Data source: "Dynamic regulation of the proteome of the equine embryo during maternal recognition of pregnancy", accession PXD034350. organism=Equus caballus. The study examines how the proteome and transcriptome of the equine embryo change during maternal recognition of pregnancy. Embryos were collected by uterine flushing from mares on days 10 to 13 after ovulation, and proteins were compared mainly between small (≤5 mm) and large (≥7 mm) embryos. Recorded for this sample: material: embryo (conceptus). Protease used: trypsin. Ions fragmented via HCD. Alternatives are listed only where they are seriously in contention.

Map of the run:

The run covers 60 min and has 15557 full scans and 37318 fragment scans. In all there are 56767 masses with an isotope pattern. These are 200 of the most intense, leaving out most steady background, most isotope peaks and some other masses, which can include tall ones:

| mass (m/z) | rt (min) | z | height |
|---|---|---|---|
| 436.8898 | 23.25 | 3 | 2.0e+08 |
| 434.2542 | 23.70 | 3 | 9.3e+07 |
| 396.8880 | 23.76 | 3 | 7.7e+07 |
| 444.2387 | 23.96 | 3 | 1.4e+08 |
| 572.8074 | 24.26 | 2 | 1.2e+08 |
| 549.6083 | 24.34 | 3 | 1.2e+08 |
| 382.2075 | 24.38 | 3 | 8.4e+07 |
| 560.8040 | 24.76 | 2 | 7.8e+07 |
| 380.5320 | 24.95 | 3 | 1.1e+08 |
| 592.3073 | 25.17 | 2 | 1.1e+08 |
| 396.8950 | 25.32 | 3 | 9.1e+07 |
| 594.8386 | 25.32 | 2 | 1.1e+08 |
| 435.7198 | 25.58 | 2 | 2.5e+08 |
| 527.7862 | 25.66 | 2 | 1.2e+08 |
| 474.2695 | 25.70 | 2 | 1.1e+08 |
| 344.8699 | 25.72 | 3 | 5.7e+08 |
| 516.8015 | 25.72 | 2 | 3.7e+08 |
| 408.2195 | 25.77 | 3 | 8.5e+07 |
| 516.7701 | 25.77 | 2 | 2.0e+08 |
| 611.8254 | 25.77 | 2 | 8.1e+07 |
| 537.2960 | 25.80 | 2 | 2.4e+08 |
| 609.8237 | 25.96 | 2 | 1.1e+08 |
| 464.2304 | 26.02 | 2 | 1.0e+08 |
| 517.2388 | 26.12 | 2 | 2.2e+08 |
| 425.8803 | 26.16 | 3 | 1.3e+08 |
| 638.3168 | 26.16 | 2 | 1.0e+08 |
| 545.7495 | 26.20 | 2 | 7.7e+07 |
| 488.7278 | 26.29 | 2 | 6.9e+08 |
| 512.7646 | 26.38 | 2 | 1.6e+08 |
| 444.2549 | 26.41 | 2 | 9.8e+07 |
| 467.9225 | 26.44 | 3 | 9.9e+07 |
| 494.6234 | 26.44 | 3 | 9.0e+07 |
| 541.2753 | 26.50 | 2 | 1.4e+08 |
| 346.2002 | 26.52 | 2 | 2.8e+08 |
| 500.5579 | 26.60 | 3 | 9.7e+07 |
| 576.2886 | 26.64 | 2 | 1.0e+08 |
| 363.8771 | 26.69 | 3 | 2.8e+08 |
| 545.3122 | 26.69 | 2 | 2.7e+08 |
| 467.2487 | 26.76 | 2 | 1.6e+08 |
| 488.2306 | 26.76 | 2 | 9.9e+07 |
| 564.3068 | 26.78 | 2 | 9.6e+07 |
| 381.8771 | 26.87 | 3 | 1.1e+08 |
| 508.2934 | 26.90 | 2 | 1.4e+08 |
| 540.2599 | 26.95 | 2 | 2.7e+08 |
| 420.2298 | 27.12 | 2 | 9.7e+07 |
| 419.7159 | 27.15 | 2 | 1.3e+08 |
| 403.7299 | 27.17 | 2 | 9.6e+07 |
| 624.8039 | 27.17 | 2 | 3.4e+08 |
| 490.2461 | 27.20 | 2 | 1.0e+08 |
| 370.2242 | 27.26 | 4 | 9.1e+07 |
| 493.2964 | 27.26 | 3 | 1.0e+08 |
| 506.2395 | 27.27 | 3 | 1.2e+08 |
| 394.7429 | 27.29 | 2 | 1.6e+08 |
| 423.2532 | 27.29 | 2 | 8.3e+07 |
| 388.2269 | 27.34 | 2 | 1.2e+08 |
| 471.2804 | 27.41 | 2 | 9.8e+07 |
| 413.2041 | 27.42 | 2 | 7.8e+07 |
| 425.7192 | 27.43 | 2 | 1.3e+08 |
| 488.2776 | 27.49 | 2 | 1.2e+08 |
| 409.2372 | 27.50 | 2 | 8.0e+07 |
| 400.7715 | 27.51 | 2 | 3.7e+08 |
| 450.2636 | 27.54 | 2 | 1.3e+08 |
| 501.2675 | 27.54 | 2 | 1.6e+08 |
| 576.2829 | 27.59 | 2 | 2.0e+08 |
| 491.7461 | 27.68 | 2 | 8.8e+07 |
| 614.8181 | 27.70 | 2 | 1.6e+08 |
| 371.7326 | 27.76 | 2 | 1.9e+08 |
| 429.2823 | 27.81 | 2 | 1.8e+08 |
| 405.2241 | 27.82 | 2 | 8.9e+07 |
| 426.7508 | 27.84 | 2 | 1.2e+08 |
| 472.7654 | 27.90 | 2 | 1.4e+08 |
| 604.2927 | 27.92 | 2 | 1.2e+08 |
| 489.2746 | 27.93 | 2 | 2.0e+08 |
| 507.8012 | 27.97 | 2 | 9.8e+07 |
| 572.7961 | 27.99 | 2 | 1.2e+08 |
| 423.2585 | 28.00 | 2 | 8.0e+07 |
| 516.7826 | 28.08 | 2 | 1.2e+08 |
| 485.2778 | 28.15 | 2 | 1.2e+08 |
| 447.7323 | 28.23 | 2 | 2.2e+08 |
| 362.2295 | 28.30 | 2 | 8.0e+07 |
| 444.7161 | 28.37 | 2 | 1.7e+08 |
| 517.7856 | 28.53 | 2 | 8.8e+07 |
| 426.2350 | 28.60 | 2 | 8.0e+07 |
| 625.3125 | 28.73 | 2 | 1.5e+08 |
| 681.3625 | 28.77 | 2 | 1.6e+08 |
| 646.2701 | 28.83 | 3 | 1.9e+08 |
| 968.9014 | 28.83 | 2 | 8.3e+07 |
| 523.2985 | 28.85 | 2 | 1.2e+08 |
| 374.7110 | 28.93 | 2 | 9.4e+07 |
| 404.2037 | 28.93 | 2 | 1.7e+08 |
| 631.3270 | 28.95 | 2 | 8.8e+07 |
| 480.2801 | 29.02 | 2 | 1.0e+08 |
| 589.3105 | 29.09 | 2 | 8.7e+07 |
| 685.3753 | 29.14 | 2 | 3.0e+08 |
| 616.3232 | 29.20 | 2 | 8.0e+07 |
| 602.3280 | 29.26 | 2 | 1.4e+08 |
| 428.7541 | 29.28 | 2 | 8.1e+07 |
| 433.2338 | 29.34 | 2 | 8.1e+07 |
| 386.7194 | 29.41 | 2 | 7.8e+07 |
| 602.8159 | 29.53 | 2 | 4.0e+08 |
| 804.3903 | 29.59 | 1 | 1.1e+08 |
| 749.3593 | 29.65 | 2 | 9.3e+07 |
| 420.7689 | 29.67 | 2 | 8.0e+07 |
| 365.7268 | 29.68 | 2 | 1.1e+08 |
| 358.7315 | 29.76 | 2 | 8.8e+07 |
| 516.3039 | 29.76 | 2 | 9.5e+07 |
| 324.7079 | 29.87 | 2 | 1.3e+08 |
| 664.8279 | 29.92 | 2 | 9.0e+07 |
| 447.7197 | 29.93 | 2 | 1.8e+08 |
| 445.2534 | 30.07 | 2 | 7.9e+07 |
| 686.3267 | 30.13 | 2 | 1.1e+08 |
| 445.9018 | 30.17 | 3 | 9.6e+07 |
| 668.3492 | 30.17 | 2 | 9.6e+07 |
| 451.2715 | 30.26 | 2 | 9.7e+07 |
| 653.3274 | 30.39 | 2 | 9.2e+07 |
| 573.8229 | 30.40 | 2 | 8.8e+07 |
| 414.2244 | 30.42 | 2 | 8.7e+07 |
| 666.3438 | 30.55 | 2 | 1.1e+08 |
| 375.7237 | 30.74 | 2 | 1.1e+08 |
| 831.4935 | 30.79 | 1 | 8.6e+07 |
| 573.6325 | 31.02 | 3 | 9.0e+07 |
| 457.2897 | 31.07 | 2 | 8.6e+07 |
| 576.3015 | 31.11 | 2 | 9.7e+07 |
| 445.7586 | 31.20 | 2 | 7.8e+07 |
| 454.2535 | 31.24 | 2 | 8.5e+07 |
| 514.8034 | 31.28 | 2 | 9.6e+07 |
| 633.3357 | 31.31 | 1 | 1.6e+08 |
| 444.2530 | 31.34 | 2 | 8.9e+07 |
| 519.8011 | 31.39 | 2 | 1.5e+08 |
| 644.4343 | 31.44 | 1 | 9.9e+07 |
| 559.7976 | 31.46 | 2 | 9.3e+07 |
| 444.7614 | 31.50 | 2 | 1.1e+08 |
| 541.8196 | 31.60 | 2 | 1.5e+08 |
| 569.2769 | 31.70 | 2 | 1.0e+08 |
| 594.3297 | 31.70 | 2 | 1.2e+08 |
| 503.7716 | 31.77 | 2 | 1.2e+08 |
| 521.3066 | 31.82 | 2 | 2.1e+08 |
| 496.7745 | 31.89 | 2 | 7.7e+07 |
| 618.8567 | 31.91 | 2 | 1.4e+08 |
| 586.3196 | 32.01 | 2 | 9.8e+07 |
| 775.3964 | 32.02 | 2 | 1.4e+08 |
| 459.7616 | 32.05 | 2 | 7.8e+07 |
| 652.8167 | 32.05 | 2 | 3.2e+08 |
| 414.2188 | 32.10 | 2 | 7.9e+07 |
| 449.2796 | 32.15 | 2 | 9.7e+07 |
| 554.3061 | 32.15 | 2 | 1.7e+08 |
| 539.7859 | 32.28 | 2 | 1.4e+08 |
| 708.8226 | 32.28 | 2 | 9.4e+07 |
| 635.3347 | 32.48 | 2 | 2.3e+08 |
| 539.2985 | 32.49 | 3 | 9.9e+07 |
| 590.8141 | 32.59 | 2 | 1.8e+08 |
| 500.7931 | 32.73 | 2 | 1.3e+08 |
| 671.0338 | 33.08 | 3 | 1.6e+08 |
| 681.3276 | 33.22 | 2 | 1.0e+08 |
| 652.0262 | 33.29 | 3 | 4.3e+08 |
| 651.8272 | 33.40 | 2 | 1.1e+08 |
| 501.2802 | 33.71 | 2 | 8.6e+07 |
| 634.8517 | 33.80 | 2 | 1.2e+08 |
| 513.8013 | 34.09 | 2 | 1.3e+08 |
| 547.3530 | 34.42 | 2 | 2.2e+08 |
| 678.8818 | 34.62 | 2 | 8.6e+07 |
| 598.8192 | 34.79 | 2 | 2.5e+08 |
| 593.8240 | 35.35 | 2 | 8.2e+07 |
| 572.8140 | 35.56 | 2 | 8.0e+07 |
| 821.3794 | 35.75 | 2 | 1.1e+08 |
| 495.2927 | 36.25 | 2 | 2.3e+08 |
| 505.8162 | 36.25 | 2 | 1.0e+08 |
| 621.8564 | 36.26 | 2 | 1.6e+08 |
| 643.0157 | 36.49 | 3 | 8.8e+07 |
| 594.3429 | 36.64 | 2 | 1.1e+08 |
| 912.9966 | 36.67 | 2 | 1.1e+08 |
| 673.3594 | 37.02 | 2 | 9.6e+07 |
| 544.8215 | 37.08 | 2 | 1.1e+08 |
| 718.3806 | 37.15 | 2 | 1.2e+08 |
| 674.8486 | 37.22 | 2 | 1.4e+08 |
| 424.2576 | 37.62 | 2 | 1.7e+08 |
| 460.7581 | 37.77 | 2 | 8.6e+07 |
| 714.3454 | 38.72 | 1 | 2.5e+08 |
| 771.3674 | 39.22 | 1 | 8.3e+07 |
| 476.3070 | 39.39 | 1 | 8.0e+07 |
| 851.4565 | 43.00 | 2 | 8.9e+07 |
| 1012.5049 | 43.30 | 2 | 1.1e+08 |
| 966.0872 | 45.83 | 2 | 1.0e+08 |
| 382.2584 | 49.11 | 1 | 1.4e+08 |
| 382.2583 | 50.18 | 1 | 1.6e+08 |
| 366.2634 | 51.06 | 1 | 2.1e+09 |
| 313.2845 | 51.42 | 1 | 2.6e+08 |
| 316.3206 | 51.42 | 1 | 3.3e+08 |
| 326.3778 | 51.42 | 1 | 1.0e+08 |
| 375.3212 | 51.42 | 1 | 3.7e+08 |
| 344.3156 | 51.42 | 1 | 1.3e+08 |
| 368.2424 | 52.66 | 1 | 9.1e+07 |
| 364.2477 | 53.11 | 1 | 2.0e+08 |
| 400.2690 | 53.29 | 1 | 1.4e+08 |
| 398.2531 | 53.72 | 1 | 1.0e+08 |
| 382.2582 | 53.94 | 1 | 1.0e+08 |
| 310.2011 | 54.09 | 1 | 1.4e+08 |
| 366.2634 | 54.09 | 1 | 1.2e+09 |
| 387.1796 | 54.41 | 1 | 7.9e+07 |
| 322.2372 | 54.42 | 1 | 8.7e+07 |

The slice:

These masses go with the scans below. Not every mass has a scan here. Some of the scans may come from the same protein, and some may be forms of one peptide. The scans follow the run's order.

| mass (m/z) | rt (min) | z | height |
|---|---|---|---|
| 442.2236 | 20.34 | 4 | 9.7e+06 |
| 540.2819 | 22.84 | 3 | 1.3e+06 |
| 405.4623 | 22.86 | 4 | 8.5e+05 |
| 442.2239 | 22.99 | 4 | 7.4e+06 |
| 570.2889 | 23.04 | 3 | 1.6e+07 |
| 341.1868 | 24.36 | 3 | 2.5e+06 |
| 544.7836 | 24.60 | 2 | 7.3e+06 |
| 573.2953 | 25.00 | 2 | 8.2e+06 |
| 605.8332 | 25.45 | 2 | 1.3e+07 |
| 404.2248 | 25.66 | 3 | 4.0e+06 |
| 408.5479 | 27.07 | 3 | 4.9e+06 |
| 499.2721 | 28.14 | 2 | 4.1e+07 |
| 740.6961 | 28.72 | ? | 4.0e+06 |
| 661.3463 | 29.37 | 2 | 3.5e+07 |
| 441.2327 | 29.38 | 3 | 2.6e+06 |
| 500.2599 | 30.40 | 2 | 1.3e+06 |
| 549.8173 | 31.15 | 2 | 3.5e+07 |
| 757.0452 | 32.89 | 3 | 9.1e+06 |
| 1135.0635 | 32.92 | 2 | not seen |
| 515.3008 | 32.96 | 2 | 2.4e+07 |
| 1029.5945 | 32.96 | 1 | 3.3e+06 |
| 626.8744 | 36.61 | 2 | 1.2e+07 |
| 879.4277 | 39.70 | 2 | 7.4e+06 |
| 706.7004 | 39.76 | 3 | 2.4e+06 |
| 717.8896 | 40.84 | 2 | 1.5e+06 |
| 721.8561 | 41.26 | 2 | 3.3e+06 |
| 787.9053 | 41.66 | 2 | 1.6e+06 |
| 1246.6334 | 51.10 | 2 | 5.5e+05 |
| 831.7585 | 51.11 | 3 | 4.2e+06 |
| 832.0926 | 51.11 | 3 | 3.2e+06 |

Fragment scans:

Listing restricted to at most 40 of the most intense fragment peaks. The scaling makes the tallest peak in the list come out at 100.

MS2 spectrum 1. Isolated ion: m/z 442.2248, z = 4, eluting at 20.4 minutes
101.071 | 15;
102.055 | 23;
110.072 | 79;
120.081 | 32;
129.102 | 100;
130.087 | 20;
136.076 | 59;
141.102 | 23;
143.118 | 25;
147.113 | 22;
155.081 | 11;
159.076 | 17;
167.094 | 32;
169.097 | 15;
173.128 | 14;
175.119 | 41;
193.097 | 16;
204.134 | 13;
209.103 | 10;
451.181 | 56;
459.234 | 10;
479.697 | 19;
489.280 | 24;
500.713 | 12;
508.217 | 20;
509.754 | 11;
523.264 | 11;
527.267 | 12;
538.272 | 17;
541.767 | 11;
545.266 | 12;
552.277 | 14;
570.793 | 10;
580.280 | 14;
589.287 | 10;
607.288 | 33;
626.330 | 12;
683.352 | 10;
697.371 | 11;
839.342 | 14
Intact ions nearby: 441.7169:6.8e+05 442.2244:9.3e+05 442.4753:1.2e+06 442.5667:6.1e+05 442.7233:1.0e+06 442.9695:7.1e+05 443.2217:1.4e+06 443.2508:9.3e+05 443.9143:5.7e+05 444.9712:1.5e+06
Interpreted peaks:
101.071 → immonium Q
110.072 → immonium H
129.102 → a1
136.076 → immonium Y
175.119 → y1
489.280 → y4
509.754 → y9++
545.266 → y10++
580.280 → b5
626.330 → y5
697.371 → y6
Candidates, best first:
1. [+57.0215]-VQHASPAGTYAHTVNR [very low]
2. VQH[+57.0215]ASPAGTYAHTVNR [very low]

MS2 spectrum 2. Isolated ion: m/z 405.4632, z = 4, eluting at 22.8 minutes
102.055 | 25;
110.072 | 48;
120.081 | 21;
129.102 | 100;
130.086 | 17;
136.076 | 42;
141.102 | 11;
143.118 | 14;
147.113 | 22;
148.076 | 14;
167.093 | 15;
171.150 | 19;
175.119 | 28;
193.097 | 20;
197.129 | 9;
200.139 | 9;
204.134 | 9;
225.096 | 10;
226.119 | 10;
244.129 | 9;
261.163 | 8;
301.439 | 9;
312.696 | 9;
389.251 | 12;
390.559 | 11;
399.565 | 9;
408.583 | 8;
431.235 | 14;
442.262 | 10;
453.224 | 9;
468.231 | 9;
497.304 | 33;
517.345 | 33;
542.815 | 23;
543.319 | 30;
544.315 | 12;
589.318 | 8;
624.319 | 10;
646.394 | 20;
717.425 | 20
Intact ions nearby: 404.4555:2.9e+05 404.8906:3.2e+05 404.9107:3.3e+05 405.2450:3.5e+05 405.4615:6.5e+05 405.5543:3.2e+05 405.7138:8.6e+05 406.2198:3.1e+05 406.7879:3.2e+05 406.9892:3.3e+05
Interpreted peaks:
102.055 → immonium E
129.102 → y1-H2O
130.086 → y1-NH3
147.113 → y1
171.150 → a2
200.139 → y3-NH3++
442.262 → b4
517.345 → y4
646.394 → y5
717.425 → y6
Candidates, best first:
1. VVDKDSEEAETIRK [high]

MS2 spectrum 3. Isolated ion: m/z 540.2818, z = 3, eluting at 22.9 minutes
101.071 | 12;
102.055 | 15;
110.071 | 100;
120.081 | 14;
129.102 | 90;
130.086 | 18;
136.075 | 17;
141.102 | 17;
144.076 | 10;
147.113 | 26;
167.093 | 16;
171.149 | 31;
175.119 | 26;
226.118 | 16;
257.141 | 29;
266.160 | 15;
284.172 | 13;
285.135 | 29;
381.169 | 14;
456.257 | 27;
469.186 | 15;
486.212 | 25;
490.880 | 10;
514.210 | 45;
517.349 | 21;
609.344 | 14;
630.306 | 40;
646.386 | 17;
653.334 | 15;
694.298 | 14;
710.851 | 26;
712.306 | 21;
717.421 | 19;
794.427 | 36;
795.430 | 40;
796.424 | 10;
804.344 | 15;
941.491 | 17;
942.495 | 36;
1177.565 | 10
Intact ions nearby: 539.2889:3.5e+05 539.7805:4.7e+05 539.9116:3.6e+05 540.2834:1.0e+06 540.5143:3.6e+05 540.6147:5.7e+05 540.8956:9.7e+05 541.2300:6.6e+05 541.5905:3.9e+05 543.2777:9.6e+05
The same neutral mass as scan 2, in a different charge state and at about the same time. Shared peaks include scan 2's y1, y4, y5 and y6.
Interpreted peaks:
102.055 → immonium E
129.102 → y1-H2O
130.086 → y1-NH3
147.113 → y1
171.149 → a2
517.349 → y4
646.386 → y5
653.334 → y11++
710.851 → y12++
717.421 → y6
1177.565 → y10
Candidates, best first:
1. VVDKDSEEAETIRK [very high]

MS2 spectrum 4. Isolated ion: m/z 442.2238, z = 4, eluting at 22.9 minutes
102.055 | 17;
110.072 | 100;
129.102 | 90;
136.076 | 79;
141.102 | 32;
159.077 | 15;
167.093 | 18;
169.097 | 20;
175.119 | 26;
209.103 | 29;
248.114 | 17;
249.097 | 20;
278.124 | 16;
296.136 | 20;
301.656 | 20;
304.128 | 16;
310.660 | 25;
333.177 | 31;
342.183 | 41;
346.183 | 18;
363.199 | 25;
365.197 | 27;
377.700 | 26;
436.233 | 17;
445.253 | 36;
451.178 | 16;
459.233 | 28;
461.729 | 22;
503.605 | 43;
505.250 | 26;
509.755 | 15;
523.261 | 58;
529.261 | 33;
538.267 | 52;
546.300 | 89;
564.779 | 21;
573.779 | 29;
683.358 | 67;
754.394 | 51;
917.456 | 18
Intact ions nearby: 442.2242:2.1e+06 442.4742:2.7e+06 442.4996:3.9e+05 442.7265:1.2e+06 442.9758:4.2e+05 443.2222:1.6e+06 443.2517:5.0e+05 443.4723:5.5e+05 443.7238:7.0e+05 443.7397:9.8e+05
Interpreted peaks: none made
Candidates, best first: no reliable match

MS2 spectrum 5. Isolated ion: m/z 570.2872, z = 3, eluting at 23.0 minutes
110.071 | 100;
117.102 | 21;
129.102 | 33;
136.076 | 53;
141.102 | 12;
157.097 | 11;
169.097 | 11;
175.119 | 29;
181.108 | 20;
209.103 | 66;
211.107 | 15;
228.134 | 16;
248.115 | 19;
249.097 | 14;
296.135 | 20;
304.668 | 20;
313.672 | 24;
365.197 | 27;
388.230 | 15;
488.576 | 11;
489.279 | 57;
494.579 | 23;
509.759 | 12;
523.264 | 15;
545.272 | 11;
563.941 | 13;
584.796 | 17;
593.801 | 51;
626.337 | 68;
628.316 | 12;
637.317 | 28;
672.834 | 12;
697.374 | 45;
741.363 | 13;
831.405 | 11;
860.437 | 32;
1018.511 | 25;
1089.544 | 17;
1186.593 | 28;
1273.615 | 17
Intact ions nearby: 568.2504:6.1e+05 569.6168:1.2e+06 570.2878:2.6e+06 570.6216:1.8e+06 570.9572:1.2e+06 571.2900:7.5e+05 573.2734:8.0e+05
Interpreted peaks:
110.071 → immonium H
136.076 → immonium Y
141.102 → int(PA-CO)
169.097 → int(PA)
175.119 → y1
181.108 → int(HA-CO)
209.103 → int(HA)
211.107 → b2-NH3
228.134 → b2
296.135 → int(HAS)
304.668 → y5-H2O++
313.672 → y5++
365.197 → b3
388.230 → y3
489.279 → y4
494.579 → y14+++
509.759 → y9++
523.264 → b5
545.272 → y10++
584.796 → y11-H2O++
593.801 → y11++
626.337 → y5
628.316 → y12-H2O++
637.317 → y12++
672.834 → y13++
697.374 → y6
741.363 → y14++
831.405 → b9-H2O
860.437 → y7
1018.511 → y9
1089.544 → y10
1186.593 → y11
Candidates, best first:
1. VQHASPAGTYAHTVNR [very high]

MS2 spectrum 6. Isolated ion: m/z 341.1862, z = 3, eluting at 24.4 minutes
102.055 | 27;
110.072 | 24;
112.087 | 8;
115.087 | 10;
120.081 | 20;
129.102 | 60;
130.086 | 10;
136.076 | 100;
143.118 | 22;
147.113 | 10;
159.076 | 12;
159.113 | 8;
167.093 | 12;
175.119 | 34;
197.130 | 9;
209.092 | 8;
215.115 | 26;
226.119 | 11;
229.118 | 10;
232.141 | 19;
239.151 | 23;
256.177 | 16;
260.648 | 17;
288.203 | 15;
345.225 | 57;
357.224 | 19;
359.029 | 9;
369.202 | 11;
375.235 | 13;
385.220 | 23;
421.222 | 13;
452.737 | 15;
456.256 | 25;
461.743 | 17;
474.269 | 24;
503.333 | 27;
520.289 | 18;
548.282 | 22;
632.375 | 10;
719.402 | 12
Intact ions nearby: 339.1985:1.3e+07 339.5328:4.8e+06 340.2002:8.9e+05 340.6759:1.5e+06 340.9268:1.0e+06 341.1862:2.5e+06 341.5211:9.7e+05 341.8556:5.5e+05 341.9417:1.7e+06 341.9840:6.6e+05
Interpreted peaks:
102.055 → immonium E
112.087 → immonium R-NH3
120.081 → b2-NH3++
136.076 → immonium Y
175.119 → y1
239.151 → b2-NH3
256.177 → b2
288.203 → y2
357.224 → a3
385.220 → b3
452.737 → y6-H2O++
456.256 → y3-H2O
461.743 → y6++
474.269 → y3
520.289 → a4
548.282 → b4
Candidates, best first:
1. VREYE[+57.0215]LR [low]

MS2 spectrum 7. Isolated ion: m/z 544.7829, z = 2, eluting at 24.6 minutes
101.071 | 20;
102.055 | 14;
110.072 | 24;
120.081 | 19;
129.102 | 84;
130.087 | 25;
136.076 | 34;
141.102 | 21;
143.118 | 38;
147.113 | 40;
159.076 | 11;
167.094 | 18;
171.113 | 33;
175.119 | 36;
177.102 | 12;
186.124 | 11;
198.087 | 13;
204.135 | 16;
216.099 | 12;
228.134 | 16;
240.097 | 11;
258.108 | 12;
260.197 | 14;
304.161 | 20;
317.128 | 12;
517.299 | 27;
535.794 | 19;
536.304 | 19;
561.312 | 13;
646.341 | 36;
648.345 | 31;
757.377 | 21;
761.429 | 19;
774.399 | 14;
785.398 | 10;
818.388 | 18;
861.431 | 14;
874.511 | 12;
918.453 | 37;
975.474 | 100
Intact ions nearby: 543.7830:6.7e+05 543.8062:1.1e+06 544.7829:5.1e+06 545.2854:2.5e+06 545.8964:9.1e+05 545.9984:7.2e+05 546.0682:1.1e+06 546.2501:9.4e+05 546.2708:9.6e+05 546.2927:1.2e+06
Interpreted peaks:
101.071 → immonium Q
102.055 → immonium E
129.102 → y1-H2O
130.087 → y1-NH3
143.118 → a2
147.113 → y1
171.113 → b2
198.087 → int(SQ-H2O)
216.099 → int(SQ)
228.134 → b3
240.097 → int(QE-H2O)
258.108 → int(QE)
260.197 → y2
517.299 → y4
646.341 → y5
757.377 → y6-NH3
774.399 → y6
861.431 → y7
918.453 → y8
975.474 → y9
Candidates, best first:
1. LGGSQEEQIK [very high]

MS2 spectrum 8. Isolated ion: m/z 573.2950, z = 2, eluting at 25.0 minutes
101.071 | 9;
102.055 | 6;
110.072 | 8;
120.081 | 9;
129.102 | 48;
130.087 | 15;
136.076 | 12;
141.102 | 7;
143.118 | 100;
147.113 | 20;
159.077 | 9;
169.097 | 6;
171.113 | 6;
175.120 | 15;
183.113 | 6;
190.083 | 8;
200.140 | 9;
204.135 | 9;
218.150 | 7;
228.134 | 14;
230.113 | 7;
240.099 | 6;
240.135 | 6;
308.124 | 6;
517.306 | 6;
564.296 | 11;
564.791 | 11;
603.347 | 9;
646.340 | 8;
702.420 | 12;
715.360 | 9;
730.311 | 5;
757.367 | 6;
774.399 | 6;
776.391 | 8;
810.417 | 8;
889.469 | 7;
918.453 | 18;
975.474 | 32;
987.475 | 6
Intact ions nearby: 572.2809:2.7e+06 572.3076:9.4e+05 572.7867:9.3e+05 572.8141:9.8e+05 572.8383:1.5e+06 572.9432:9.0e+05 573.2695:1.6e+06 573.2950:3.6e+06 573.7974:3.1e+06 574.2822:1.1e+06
Compared with scan 7, the neutral mass is about 57.02 Da heavier. Recurring here: scan 7's y1, y5, y6, y8 and y9. Shifted by that mass: that scan's b2 to 228.134.
Interpreted peaks:
101.071 → immonium Q
102.055 → immonium E
129.102 → y1-H2O
130.087 → y1-NH3
143.118 → a1
147.113 → y1
171.113 → b1
200.140 → a2
228.134 → b2
646.340 → y5
757.367 → y6-NH3
774.399 → y6
918.453 → y8
975.474 → y9
Candidates, best first:
1. [+57.0215]-LGGSQEEQIK [moderate]

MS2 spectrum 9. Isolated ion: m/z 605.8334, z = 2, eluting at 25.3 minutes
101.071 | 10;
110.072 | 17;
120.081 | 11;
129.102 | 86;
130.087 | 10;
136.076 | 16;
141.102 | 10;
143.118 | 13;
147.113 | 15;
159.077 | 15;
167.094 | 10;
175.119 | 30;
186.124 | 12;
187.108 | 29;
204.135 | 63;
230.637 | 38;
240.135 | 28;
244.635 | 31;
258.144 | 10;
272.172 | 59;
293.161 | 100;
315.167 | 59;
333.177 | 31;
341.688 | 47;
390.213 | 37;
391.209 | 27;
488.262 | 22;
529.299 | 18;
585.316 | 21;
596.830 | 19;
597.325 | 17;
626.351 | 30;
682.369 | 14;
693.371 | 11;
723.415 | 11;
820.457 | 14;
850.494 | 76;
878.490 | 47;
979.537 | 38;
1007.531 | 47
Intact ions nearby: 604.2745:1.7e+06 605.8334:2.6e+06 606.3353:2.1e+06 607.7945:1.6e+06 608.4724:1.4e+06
Interpreted peaks:
120.081 → immonium F
186.124 → y1-H2O
187.108 → y1-NH3
204.135 → y1
293.161 → b5++
315.167 → y2-H2O
333.177 → y2
341.688 → b6++
390.213 → b7++
391.209 → b3
488.262 → b4
529.299 → y4
585.316 → b5
596.830 → precursor-H2O++
597.325 → precursor-NH3++
626.351 → y5
682.369 → b6
820.457 → y7
850.494 → a8
878.490 → b8
979.537 → a9
1007.531 → b9
Candidates, best first:
1. RFSPPPPVEK[+57.0215] [moderate]
2. RFSPPPPVE[+57.0215]K [very low]

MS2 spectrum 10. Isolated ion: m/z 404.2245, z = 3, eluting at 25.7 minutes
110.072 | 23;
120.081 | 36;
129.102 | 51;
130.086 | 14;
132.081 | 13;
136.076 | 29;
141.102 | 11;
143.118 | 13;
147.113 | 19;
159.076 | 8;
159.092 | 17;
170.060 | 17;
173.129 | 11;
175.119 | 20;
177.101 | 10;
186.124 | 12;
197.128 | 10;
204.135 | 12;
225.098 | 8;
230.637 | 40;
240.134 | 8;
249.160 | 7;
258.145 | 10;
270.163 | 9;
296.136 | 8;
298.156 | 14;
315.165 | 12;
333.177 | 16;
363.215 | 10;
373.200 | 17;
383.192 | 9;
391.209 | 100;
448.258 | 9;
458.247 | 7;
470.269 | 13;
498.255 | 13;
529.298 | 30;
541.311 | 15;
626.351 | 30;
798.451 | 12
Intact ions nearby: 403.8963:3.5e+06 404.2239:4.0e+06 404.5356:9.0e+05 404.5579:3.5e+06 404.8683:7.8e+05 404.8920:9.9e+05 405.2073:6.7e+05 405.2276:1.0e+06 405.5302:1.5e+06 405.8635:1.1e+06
Interpreted peaks:
120.081 → immonium F
129.102 → y1-H2O
130.086 → y1-NH3
147.113 → y1
315.165 → y2-H2O
333.177 → y2
363.215 → a3
373.200 → b3-H2O
383.192 → int(PVE[+57.0215])
391.209 → b3
529.298 → y4
626.351 → y5
Candidates, best first:
1. RFSPPPPVE[+57.0215]K [moderate]

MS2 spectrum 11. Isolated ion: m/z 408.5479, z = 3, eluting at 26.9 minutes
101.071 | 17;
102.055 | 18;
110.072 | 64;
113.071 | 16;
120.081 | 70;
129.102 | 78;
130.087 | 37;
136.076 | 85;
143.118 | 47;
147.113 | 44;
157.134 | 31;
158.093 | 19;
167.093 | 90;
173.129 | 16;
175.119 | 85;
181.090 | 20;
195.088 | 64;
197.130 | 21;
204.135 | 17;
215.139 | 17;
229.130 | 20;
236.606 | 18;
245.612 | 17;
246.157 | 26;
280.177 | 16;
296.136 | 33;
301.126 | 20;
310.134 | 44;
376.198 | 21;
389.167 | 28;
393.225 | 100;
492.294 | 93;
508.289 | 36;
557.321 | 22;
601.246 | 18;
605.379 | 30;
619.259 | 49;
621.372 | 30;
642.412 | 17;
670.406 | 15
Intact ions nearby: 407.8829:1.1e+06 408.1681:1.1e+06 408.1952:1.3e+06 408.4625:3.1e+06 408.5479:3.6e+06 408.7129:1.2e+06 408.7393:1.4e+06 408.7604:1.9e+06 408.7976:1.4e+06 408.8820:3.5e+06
Interpreted peaks:
102.055 → immonium E
120.081 → immonium F
158.093 → y1-NH3
175.119 → y1
389.167 → b4
492.294 → y4
Candidates, best first:
1. TEASTKNIFGR [very low]
2. TLASEYMPAIK [very low]

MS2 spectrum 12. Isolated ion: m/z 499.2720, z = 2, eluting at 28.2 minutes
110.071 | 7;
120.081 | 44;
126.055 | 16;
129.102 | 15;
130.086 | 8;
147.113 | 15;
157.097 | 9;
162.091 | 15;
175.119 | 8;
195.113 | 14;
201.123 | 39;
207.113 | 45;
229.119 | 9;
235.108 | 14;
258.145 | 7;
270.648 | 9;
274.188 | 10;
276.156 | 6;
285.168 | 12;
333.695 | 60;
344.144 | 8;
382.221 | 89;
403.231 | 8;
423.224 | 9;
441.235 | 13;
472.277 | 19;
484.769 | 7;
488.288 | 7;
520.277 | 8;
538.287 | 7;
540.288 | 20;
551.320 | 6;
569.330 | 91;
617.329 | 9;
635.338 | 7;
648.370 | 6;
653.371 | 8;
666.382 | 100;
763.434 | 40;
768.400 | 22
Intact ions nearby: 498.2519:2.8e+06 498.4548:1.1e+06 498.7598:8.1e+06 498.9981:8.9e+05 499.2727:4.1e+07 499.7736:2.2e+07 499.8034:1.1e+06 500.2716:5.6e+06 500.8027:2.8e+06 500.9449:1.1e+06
Interpreted peaks:
120.081 → immonium F
129.102 → y1-H2O
130.086 → y1-NH3
147.113 → y1
195.113 → int(PP)
201.123 → int(VE-CO)
207.113 → a2
229.119 → int(VE)
235.108 → b2
258.145 → y2-H2O
276.156 → y2
285.168 → y5++
333.695 → y6++
382.221 → y7++
423.224 → int(PPVE)
472.277 → y4
488.288 → int(PPPPV)
520.277 → int(PPPVE)
551.320 → y5-H2O
569.330 → y5
617.329 → int(PPPPVE)
648.370 → y6-H2O
666.382 → y6
763.434 → y7
Candidates, best first:
1. FSPPPPVEK [very high]

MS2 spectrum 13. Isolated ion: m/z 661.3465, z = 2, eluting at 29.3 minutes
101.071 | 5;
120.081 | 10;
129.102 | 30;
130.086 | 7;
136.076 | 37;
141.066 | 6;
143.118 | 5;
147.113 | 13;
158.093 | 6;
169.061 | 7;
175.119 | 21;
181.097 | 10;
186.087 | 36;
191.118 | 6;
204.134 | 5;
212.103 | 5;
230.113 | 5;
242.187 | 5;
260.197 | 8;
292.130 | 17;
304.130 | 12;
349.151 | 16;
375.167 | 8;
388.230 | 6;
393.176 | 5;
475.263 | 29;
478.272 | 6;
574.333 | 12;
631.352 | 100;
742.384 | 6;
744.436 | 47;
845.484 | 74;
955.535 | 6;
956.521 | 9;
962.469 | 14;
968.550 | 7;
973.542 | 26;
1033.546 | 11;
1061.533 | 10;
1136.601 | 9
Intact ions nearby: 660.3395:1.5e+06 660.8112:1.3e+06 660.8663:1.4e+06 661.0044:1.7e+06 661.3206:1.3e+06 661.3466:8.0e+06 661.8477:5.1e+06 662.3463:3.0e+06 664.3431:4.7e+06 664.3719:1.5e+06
Interpreted peaks:
101.071 → immonium Q
136.076 → immonium Y
158.093 → a2
169.061 → b2-NH3
175.119 → y1
186.087 → b2
212.103 → int(QT-H2O)
230.113 → int(QT)
292.130 → int(YQ)
349.151 → b3
375.167 → int(YQT-H2O)
388.230 → y4
393.176 → int(YQT)
475.263 → y5
478.272 → y10-H2O++
574.333 → y6
631.352 → y7
744.436 → y8
845.484 → y9
955.535 → y10-H2O
956.521 → y10-NH3
973.542 → y10
1136.601 → y11
Candidates, best first:
1. ANYQTIGVSAAAR [very high]

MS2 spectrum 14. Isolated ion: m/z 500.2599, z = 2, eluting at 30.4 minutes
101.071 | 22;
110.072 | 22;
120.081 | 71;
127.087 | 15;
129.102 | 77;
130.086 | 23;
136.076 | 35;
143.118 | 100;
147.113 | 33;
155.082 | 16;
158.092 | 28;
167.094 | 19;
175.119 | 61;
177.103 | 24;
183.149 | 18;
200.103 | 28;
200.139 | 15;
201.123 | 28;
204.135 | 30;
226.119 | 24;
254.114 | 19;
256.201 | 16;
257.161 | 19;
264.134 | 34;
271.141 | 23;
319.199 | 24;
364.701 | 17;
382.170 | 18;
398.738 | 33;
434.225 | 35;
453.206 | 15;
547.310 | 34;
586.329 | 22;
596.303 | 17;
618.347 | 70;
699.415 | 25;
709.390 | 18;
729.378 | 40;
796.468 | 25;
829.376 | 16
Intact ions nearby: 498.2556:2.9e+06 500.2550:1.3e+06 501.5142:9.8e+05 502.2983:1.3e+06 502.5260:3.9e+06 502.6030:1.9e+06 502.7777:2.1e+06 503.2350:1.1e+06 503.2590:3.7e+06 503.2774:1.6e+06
Interpreted peaks:
101.071 → immonium Q
129.102 → y1-H2O
130.086 → y1-NH3
147.113 → y1
155.082 → a2
200.139 → y2-H2O
201.123 → y2-NH3
226.119 → a3
254.114 → b3
271.141 → int(AAQ)
319.199 → y3
364.701 → y7-H2O++
382.170 → b4
434.225 → y4
453.206 → b5
547.310 → y5
618.347 → y6
729.378 → y7-NH3
Candidates, best first:
1. [-17.0265]-QAAQALDTAK [very high]

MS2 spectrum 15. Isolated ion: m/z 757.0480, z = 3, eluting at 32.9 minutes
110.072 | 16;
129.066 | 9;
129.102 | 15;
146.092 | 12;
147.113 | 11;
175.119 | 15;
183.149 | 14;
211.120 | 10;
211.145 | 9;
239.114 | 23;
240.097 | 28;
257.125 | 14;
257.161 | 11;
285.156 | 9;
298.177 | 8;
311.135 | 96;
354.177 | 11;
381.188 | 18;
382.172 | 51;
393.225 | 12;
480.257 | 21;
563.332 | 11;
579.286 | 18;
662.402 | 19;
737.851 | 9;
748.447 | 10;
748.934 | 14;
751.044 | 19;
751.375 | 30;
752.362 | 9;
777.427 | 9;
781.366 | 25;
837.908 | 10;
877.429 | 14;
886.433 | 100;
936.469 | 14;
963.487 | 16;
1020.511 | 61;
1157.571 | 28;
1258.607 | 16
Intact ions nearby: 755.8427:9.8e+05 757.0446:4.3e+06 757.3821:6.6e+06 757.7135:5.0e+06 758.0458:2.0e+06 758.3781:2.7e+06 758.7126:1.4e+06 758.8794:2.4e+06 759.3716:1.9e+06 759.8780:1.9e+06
Interpreted peaks:
110.072 → immonium H
175.119 → y1
183.149 → int(PL-CO)
211.145 → int(PL)
239.114 → b2-H2O
240.097 → b2-NH3
257.125 → b2
298.177 → int(PLS)
311.135 → b3-NH3
381.188 → b4-H2O
382.172 → b4-NH3
393.225 → y3
480.257 → b5-H2O
563.332 → y5
579.286 → y11++
662.402 → y6
737.851 → y14++
751.044 → precursor-H2O+++
751.375 → precursor-NH3+++
777.427 → y7
781.366 → y15++
837.908 → y16++
877.429 → y17-H2O++
886.433 → y17++
963.487 → y9
1020.511 → y10
1157.571 → y11
1258.607 → y12
Candidates, best first:
1. QQAAVPLSSETHGGEDVAVFAR [very high]

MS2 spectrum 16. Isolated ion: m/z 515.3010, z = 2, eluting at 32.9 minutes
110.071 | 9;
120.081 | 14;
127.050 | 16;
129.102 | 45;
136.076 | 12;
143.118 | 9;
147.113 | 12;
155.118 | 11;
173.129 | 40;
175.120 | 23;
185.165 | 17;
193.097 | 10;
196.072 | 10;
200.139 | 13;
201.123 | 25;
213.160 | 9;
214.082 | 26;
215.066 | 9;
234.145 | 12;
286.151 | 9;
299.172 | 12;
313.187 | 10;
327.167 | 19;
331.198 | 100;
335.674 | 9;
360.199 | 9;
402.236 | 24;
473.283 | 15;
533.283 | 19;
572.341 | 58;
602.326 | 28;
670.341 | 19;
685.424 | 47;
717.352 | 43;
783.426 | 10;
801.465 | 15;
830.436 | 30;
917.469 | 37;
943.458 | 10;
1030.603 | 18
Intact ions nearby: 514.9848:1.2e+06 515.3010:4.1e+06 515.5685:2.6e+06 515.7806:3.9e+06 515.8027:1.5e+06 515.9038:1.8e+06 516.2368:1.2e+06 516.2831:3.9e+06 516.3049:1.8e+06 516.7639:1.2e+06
Interpreted peaks:
127.050 → b2-H2O
129.102 → y1-H2O
147.113 → y1
214.082 → b3-H2O
234.145 → y2
313.187 → y3-H2O
327.167 → b4-H2O
331.198 → y3
402.236 → y4
572.341 → y6
685.424 → y7
Candidates, best first:
1. GSSILGLAPSK [very high]

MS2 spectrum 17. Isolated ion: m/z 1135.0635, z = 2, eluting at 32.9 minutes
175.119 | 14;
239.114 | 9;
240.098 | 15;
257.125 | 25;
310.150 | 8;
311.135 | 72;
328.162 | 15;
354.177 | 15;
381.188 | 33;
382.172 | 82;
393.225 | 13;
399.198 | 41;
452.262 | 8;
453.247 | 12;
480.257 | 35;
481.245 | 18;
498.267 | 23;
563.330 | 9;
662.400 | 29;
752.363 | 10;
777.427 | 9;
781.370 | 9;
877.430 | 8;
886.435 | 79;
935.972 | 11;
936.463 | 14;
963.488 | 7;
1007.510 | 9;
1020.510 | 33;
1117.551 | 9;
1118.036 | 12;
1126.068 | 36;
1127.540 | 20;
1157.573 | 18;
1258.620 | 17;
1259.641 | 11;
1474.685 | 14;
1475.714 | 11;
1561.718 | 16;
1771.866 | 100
Same neutral mass as scan 15, at another charge and at about the same time. Shared peaks include that scan's y6, y7, y9, y10, y11, y12, y15++ and y17++.
Interpreted peaks:
175.119 → y1
239.114 → b2-H2O
240.098 → b2-NH3
257.125 → b2
310.150 → b3-H2O
311.135 → b3-NH3
328.162 → b3
381.188 → b4-H2O
382.172 → b4-NH3
393.225 → y3
399.198 → b4
480.257 → b5-H2O
481.245 → b5-NH3
498.267 → b5
563.330 → y5
662.400 → y6
777.427 → y7
781.370 → y15++
877.430 → y17-H2O++
886.435 → y17++
935.972 → y18++
963.488 → y9
1020.510 → y10
1126.068 → precursor-H2O++
1157.573 → y11
1258.620 → y12
1474.685 → y14
1561.718 → y15
1771.866 → y17
Candidates, best first:
1. QQAAVPLSSETHGGEDVAVFAR [very high]

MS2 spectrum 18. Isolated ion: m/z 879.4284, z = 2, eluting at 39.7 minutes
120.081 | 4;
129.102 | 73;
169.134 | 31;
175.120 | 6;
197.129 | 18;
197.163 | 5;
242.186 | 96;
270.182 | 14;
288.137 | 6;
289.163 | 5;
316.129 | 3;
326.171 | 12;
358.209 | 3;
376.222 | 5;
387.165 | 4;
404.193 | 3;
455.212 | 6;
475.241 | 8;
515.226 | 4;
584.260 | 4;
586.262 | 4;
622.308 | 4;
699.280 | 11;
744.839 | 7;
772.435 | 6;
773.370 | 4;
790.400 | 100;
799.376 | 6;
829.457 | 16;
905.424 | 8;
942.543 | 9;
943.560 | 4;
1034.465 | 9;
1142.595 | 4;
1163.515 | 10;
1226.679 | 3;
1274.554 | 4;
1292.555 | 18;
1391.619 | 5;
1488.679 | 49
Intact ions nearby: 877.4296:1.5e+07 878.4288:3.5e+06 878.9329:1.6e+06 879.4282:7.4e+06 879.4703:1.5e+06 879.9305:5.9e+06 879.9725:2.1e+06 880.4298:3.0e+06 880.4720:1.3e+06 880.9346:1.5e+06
Interpreted peaks:
120.081 → immonium F
129.102 → a2
169.134 → int(PV-CO)
175.120 → y1
197.129 → int(PV)
242.186 → a3
270.182 → b3
289.163 → y2
326.171 → int(PVE)
455.212 → int(PVEE)
475.241 → y3
584.260 → int(PVEEE)
622.308 → y4
699.280 → int(PVEEED)
744.839 → y12++
773.370 → y6-NH3
790.400 → y6
905.424 → y7
1034.465 → y8
1163.515 → y9
1274.554 → y10-H2O
1292.555 → y10
1391.619 → y11
1488.679 → y12
Candidates, best first:
1. GVIPVEEEDPAFWNR [very high]

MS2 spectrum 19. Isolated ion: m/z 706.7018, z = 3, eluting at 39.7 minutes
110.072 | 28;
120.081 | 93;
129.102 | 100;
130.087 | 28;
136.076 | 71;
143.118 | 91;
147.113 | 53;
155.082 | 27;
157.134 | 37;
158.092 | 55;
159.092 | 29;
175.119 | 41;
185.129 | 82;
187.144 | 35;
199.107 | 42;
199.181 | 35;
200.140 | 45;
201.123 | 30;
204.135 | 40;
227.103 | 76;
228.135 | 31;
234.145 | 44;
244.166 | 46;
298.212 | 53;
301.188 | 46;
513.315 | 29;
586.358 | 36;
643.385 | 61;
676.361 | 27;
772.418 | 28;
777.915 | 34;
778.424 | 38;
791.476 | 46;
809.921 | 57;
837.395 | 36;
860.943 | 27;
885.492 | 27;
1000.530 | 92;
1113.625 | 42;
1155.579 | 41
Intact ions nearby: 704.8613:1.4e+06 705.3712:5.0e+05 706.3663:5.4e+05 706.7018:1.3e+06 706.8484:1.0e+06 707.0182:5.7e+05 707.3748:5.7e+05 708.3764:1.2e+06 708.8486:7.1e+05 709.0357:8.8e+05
Interpreted peaks:
110.072 → immonium H
120.081 → immonium F
129.102 → y1-H2O
130.087 → y1-NH3
136.076 → immonium Y
143.118 → a2
147.113 → y1
201.123 → y4-NH3++
234.145 → y2
298.212 → int(LAL)
777.915 → y14-CH4SO++
778.424 → y14-CH4SO++ isotope
791.476 → y7
809.921 → y14++
Candidates, best first:
1. LGPETPLAM[+15.9949]DHFPYLALSK selected as M+2 [low]

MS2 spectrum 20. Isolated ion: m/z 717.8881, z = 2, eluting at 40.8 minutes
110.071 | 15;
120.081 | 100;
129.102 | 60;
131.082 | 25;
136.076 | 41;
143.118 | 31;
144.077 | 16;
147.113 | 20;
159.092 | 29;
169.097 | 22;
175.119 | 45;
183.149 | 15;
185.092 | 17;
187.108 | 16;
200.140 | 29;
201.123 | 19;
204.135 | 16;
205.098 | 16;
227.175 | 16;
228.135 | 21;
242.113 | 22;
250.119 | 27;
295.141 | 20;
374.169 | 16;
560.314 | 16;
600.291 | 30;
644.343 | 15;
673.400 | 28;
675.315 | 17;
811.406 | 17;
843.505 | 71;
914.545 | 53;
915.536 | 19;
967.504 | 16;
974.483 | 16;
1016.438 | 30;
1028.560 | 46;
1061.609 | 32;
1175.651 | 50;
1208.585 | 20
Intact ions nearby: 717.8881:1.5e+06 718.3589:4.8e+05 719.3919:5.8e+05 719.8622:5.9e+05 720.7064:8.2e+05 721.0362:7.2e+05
Interpreted peaks:
120.081 → immonium F
131.082 → a1
175.119 → y1
201.123 → int(LS)
227.175 → int(IL)
242.113 → b2-H2O
374.169 → b3
560.314 → y5
673.400 → y6
843.505 → y8
914.545 → y9
1061.609 → y10
1175.651 → y11
Candidates, best first:
1. [+57.0215]-TTNFAGILSQGLR [moderate]

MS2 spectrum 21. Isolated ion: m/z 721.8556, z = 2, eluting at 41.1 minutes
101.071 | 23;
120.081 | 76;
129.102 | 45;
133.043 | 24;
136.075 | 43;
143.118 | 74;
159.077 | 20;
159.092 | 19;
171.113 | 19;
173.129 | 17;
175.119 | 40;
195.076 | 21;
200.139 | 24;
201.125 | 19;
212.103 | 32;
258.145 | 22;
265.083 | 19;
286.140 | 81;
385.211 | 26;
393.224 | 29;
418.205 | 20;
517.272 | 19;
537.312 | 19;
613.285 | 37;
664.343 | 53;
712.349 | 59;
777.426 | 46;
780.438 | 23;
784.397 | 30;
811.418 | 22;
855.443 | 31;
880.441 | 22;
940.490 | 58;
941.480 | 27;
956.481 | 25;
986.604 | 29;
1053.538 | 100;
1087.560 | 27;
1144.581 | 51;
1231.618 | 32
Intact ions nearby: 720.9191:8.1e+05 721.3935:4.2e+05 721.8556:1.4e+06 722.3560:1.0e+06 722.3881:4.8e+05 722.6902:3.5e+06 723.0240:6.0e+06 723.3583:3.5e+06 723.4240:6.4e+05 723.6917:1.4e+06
Interpreted peaks:
120.081 → immonium F
136.075 → immonium Y
175.119 → y1
195.076 → b2-NH3
212.103 → b2
286.140 → int(VEG)
418.205 → y4
517.272 → y5
664.343 → y6
777.426 → y7
940.490 → y8
1087.560 → y9
1144.581 → y10
1231.618 → y11
Candidates, best first:
1. NPSGFYLFVEGGR [very high]
Probably mixed in: VPADTEVVC[+57.0215]AAPTAYIDFAR, charge 3, m/z 722.69; its peaks: y3 393.224, b6 613.285, b7 712.349, y6 784.397, b8 811.418, y7 855.443, y8 956.481, y9 1053.538

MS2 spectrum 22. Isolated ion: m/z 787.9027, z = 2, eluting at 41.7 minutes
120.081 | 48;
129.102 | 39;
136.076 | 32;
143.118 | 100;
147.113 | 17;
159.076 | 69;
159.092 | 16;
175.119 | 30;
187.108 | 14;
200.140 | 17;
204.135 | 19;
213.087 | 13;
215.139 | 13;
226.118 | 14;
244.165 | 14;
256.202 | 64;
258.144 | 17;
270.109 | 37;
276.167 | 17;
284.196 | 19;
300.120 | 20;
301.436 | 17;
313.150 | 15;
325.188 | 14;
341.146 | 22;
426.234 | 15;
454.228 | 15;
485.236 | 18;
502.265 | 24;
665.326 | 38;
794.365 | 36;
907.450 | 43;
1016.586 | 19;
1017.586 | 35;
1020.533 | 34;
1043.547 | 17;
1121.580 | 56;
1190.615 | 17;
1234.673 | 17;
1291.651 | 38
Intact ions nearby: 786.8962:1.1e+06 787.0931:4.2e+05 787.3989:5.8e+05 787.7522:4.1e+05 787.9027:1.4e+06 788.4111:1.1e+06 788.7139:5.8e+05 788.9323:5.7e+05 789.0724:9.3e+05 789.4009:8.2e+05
Interpreted peaks:
136.076 → immonium Y
175.119 → y1
270.109 → b3
276.167 → y2
313.150 → a4
341.146 → b4
426.234 → a5
454.228 → b5
485.236 → y4-NH3
502.265 → y4
665.326 → y5
794.365 → y6
907.450 → y7
1020.533 → y8
1121.580 → y9
1234.673 → y10
Candidates, best first:
1. GPDALTLLEYPETR [high]

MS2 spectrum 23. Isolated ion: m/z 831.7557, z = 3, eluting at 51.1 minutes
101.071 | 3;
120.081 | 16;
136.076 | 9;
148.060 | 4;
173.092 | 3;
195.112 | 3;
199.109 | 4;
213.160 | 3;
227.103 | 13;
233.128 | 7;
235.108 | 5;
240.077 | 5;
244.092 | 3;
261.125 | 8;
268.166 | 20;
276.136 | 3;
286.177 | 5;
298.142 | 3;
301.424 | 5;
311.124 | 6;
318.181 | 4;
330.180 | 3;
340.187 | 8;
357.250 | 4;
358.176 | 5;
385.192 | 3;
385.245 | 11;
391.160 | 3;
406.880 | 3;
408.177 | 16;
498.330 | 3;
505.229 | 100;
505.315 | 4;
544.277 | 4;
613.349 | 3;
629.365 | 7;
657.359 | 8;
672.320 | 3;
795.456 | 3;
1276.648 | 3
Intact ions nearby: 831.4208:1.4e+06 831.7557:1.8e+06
Interpreted peaks:
101.071 → immonium Q
120.081 → immonium F
136.076 → immonium Y
148.060 → y1
173.092 → b2
195.112 → int(PP)
199.109 → int(PE-CO)
213.160 → int(LV)
227.103 → int(PE)
233.128 → int(PY-CO)
244.092 → int(QD)
261.125 → int(PY)
268.166 → b3-H2O
276.136 → int(FQ)
286.177 → b3
311.124 → y2
318.181 → int(LFG)
340.187 → int(PEL)
357.250 → a4
358.176 → int(PPY)
385.245 → b4
391.160 → int(QDF)
408.177 → y3
498.330 → b5
505.229 → y4
544.277 → int(PELFG)
657.359 → int(PELFGL)
795.456 → b8-H2O
Candidates, best first:
1. ATLVLDSLQDFQPELFGLPPYE selected as M+1 [moderate]
2. ATLVLDSLQDFQ[+0.9840]PELFGLPPYE [very low]
3. ATLVLDSLQ[+0.9840]DFQPELFGLPPYE [very low]

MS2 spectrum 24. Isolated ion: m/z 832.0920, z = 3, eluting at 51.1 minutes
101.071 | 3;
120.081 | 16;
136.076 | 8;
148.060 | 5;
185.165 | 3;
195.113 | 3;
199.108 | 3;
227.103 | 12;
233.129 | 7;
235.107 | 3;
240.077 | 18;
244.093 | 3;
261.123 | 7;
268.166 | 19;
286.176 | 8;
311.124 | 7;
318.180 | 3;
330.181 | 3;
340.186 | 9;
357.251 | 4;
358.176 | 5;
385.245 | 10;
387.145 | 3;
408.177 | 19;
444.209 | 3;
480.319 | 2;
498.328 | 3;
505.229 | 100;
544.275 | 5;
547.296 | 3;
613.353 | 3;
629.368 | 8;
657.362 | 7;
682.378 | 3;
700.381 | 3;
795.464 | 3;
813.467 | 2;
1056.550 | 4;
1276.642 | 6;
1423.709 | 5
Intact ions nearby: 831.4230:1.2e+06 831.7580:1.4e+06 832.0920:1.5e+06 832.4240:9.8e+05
Interpreted peaks:
101.071 → immonium Q
120.081 → immonium F
136.076 → immonium Y
148.060 → y1
195.113 → int(PP)
199.108 → int(PE-CO)
227.103 → int(PE)
233.129 → int(PY-CO)
244.093 → int(QD)
261.123 → int(PY)
268.166 → b3-H2O
286.176 → b3
311.124 → y2
318.180 → int(LFG)
340.186 → int(PEL)
357.251 → a4
358.176 → int(PPY)
385.245 → b4
408.177 → y3
444.209 → int(DSLQ)
480.319 → b5-H2O
498.328 → b5
505.229 → y4
544.275 → int(PELFG)
613.353 → b6
657.362 → int(PELFGL)
682.378 → b7-H2O
700.381 → b7
795.464 → b8-H2O
813.467 → b8
1056.550 → b10
Candidates, best first:
1. ATLVLDSLQDFQPELFGLPPYE selected as M+2 [high]

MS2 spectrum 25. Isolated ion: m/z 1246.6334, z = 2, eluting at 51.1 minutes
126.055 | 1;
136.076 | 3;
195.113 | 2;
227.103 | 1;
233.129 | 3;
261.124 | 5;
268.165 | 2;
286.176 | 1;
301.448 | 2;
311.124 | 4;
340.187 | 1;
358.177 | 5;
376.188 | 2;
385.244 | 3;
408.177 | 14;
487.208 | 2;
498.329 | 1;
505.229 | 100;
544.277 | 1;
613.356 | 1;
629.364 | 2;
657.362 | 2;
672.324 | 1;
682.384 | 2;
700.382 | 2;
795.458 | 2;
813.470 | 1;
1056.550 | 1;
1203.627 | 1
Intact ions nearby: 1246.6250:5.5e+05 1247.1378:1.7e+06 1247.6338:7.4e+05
Interpreted peaks:
136.076 → immonium Y
195.113 → int(PP)
227.103 → int(PE)
233.129 → int(PY-CO)
261.124 → int(PY)
268.165 → b3-H2O
286.176 → b3
311.124 → y2
340.187 → int(PEL)
358.177 → int(PPY)
385.244 → b4
408.177 → y3
498.329 → b5
505.229 → y4
544.277 → int(PELFG)
613.356 → b6
657.362 → int(PELFGL)
682.384 → b7-H2O
700.382 → b7
795.458 → b8-H2O
813.470 → b8
1056.550 → b10
1203.627 → b11
Candidates, best first:
1. ATLVLDSLQDFQPELFGLPPYE [very high]

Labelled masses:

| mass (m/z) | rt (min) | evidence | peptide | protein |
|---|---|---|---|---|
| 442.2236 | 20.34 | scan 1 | [+57.0215]-VQHASPAGTYAHTVNR (only a guess) | Alkaline phosphatase (F6V551), if the peptide is right |
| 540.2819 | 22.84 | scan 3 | VVDKDSEEAETIRK | PARP1 |
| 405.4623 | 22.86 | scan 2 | VVDKDSEEAETIRK | PARP1 |
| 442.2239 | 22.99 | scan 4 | not assigned | - |
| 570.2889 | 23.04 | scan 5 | VQHASPAGTYAHTVNR | Alkaline phosphatase (F6V551) |
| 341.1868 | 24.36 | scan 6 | VREYE[+57.0215]LR (only a guess) | Large ribosomal subunit protein uL5 (A0A9L0S6X0), if the peptide is right |
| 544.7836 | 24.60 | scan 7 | LGGSQEEQIK | TALDO1 |
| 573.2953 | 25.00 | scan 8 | [+57.0215]-LGGSQEEQIK (uncertain) | TALDO1, if the peptide is right |
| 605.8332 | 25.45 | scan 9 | RFSPPPPVEK[+57.0215] (uncertain) | PUDP, if the peptide is right |
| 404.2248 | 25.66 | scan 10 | RFSPPPPVE[+57.0215]K (uncertain) | PUDP, if the peptide is right |
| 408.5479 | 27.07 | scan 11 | TEASTKNIFGR (only a guess) | CDK5RAP3, if the peptide is right |
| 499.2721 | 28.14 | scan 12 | FSPPPPVEK | PUDP |
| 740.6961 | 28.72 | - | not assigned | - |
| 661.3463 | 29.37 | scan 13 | ANYQTIGVSAAAR | Alkaline phosphatase (F6V551) |
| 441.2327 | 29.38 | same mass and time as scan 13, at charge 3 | ANYQTIGVSAAAR | Alkaline phosphatase (F6V551) |
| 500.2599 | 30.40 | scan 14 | [-17.0265]-QAAQALDTAK | Alkaline phosphatase (F6V551) |
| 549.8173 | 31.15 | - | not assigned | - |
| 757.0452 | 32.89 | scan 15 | QQAAVPLSSETHGGEDVAVFAR | Alkaline phosphatase (F6V551) |
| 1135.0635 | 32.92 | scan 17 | QQAAVPLSSETHGGEDVAVFAR | Alkaline phosphatase (F6V551) |
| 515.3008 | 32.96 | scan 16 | GSSILGLAPSK | Alkaline phosphatase (F6V551) |
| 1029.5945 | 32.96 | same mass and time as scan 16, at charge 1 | GSSILGLAPSK | Alkaline phosphatase (F6V551) |
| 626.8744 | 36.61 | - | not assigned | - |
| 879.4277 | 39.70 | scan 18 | GVIPVEEEDPAFWNR | Alkaline phosphatase (F6V551) |
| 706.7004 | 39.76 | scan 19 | LGPETPLAM[+15.9949]DHFPYLALSK selected as M+2 (uncertain) | Alkaline phosphatase (F6V551), if the peptide is right |
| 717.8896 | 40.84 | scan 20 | [+57.0215]-TTNFAGILSQGLR (uncertain) | PARP1, if the peptide is right |
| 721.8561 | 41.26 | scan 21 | NPSGFYLFVEGGR | Alkaline phosphatase (F6V551) |
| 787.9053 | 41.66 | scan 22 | GPDALTLLEYPETR | CDK5RAP3 |
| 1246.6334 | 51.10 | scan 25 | ATLVLDSLQDFQPELFGLPPYE | PUDP |
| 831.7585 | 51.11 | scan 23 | ATLVLDSLQDFQPELFGLPPYE selected as M+1 (uncertain) | PUDP |
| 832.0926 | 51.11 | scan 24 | ATLVLDSLQDFQPELFGLPPYE selected as M+2 | PUDP |

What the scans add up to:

- Scans 5, 13, 14, 15, 16, 17, 18 and 21: 7 peptides of Alkaline phosphatase (F6V551). These scans cover residues 76-100, 181-193, 227-242, 378-390, 447-457 and 497-518 of its 596 residues. Scans 1 and 19 may belong here too.
- Scans 12, 23, 24 and 25: 2 peptides of Pseudouridine-5'-phosphatase (PUDP, A0A3Q2IC83). These scans cover residues 165-173 and 210-231 of its 231 residues. Scans 9 and 10 may belong here too.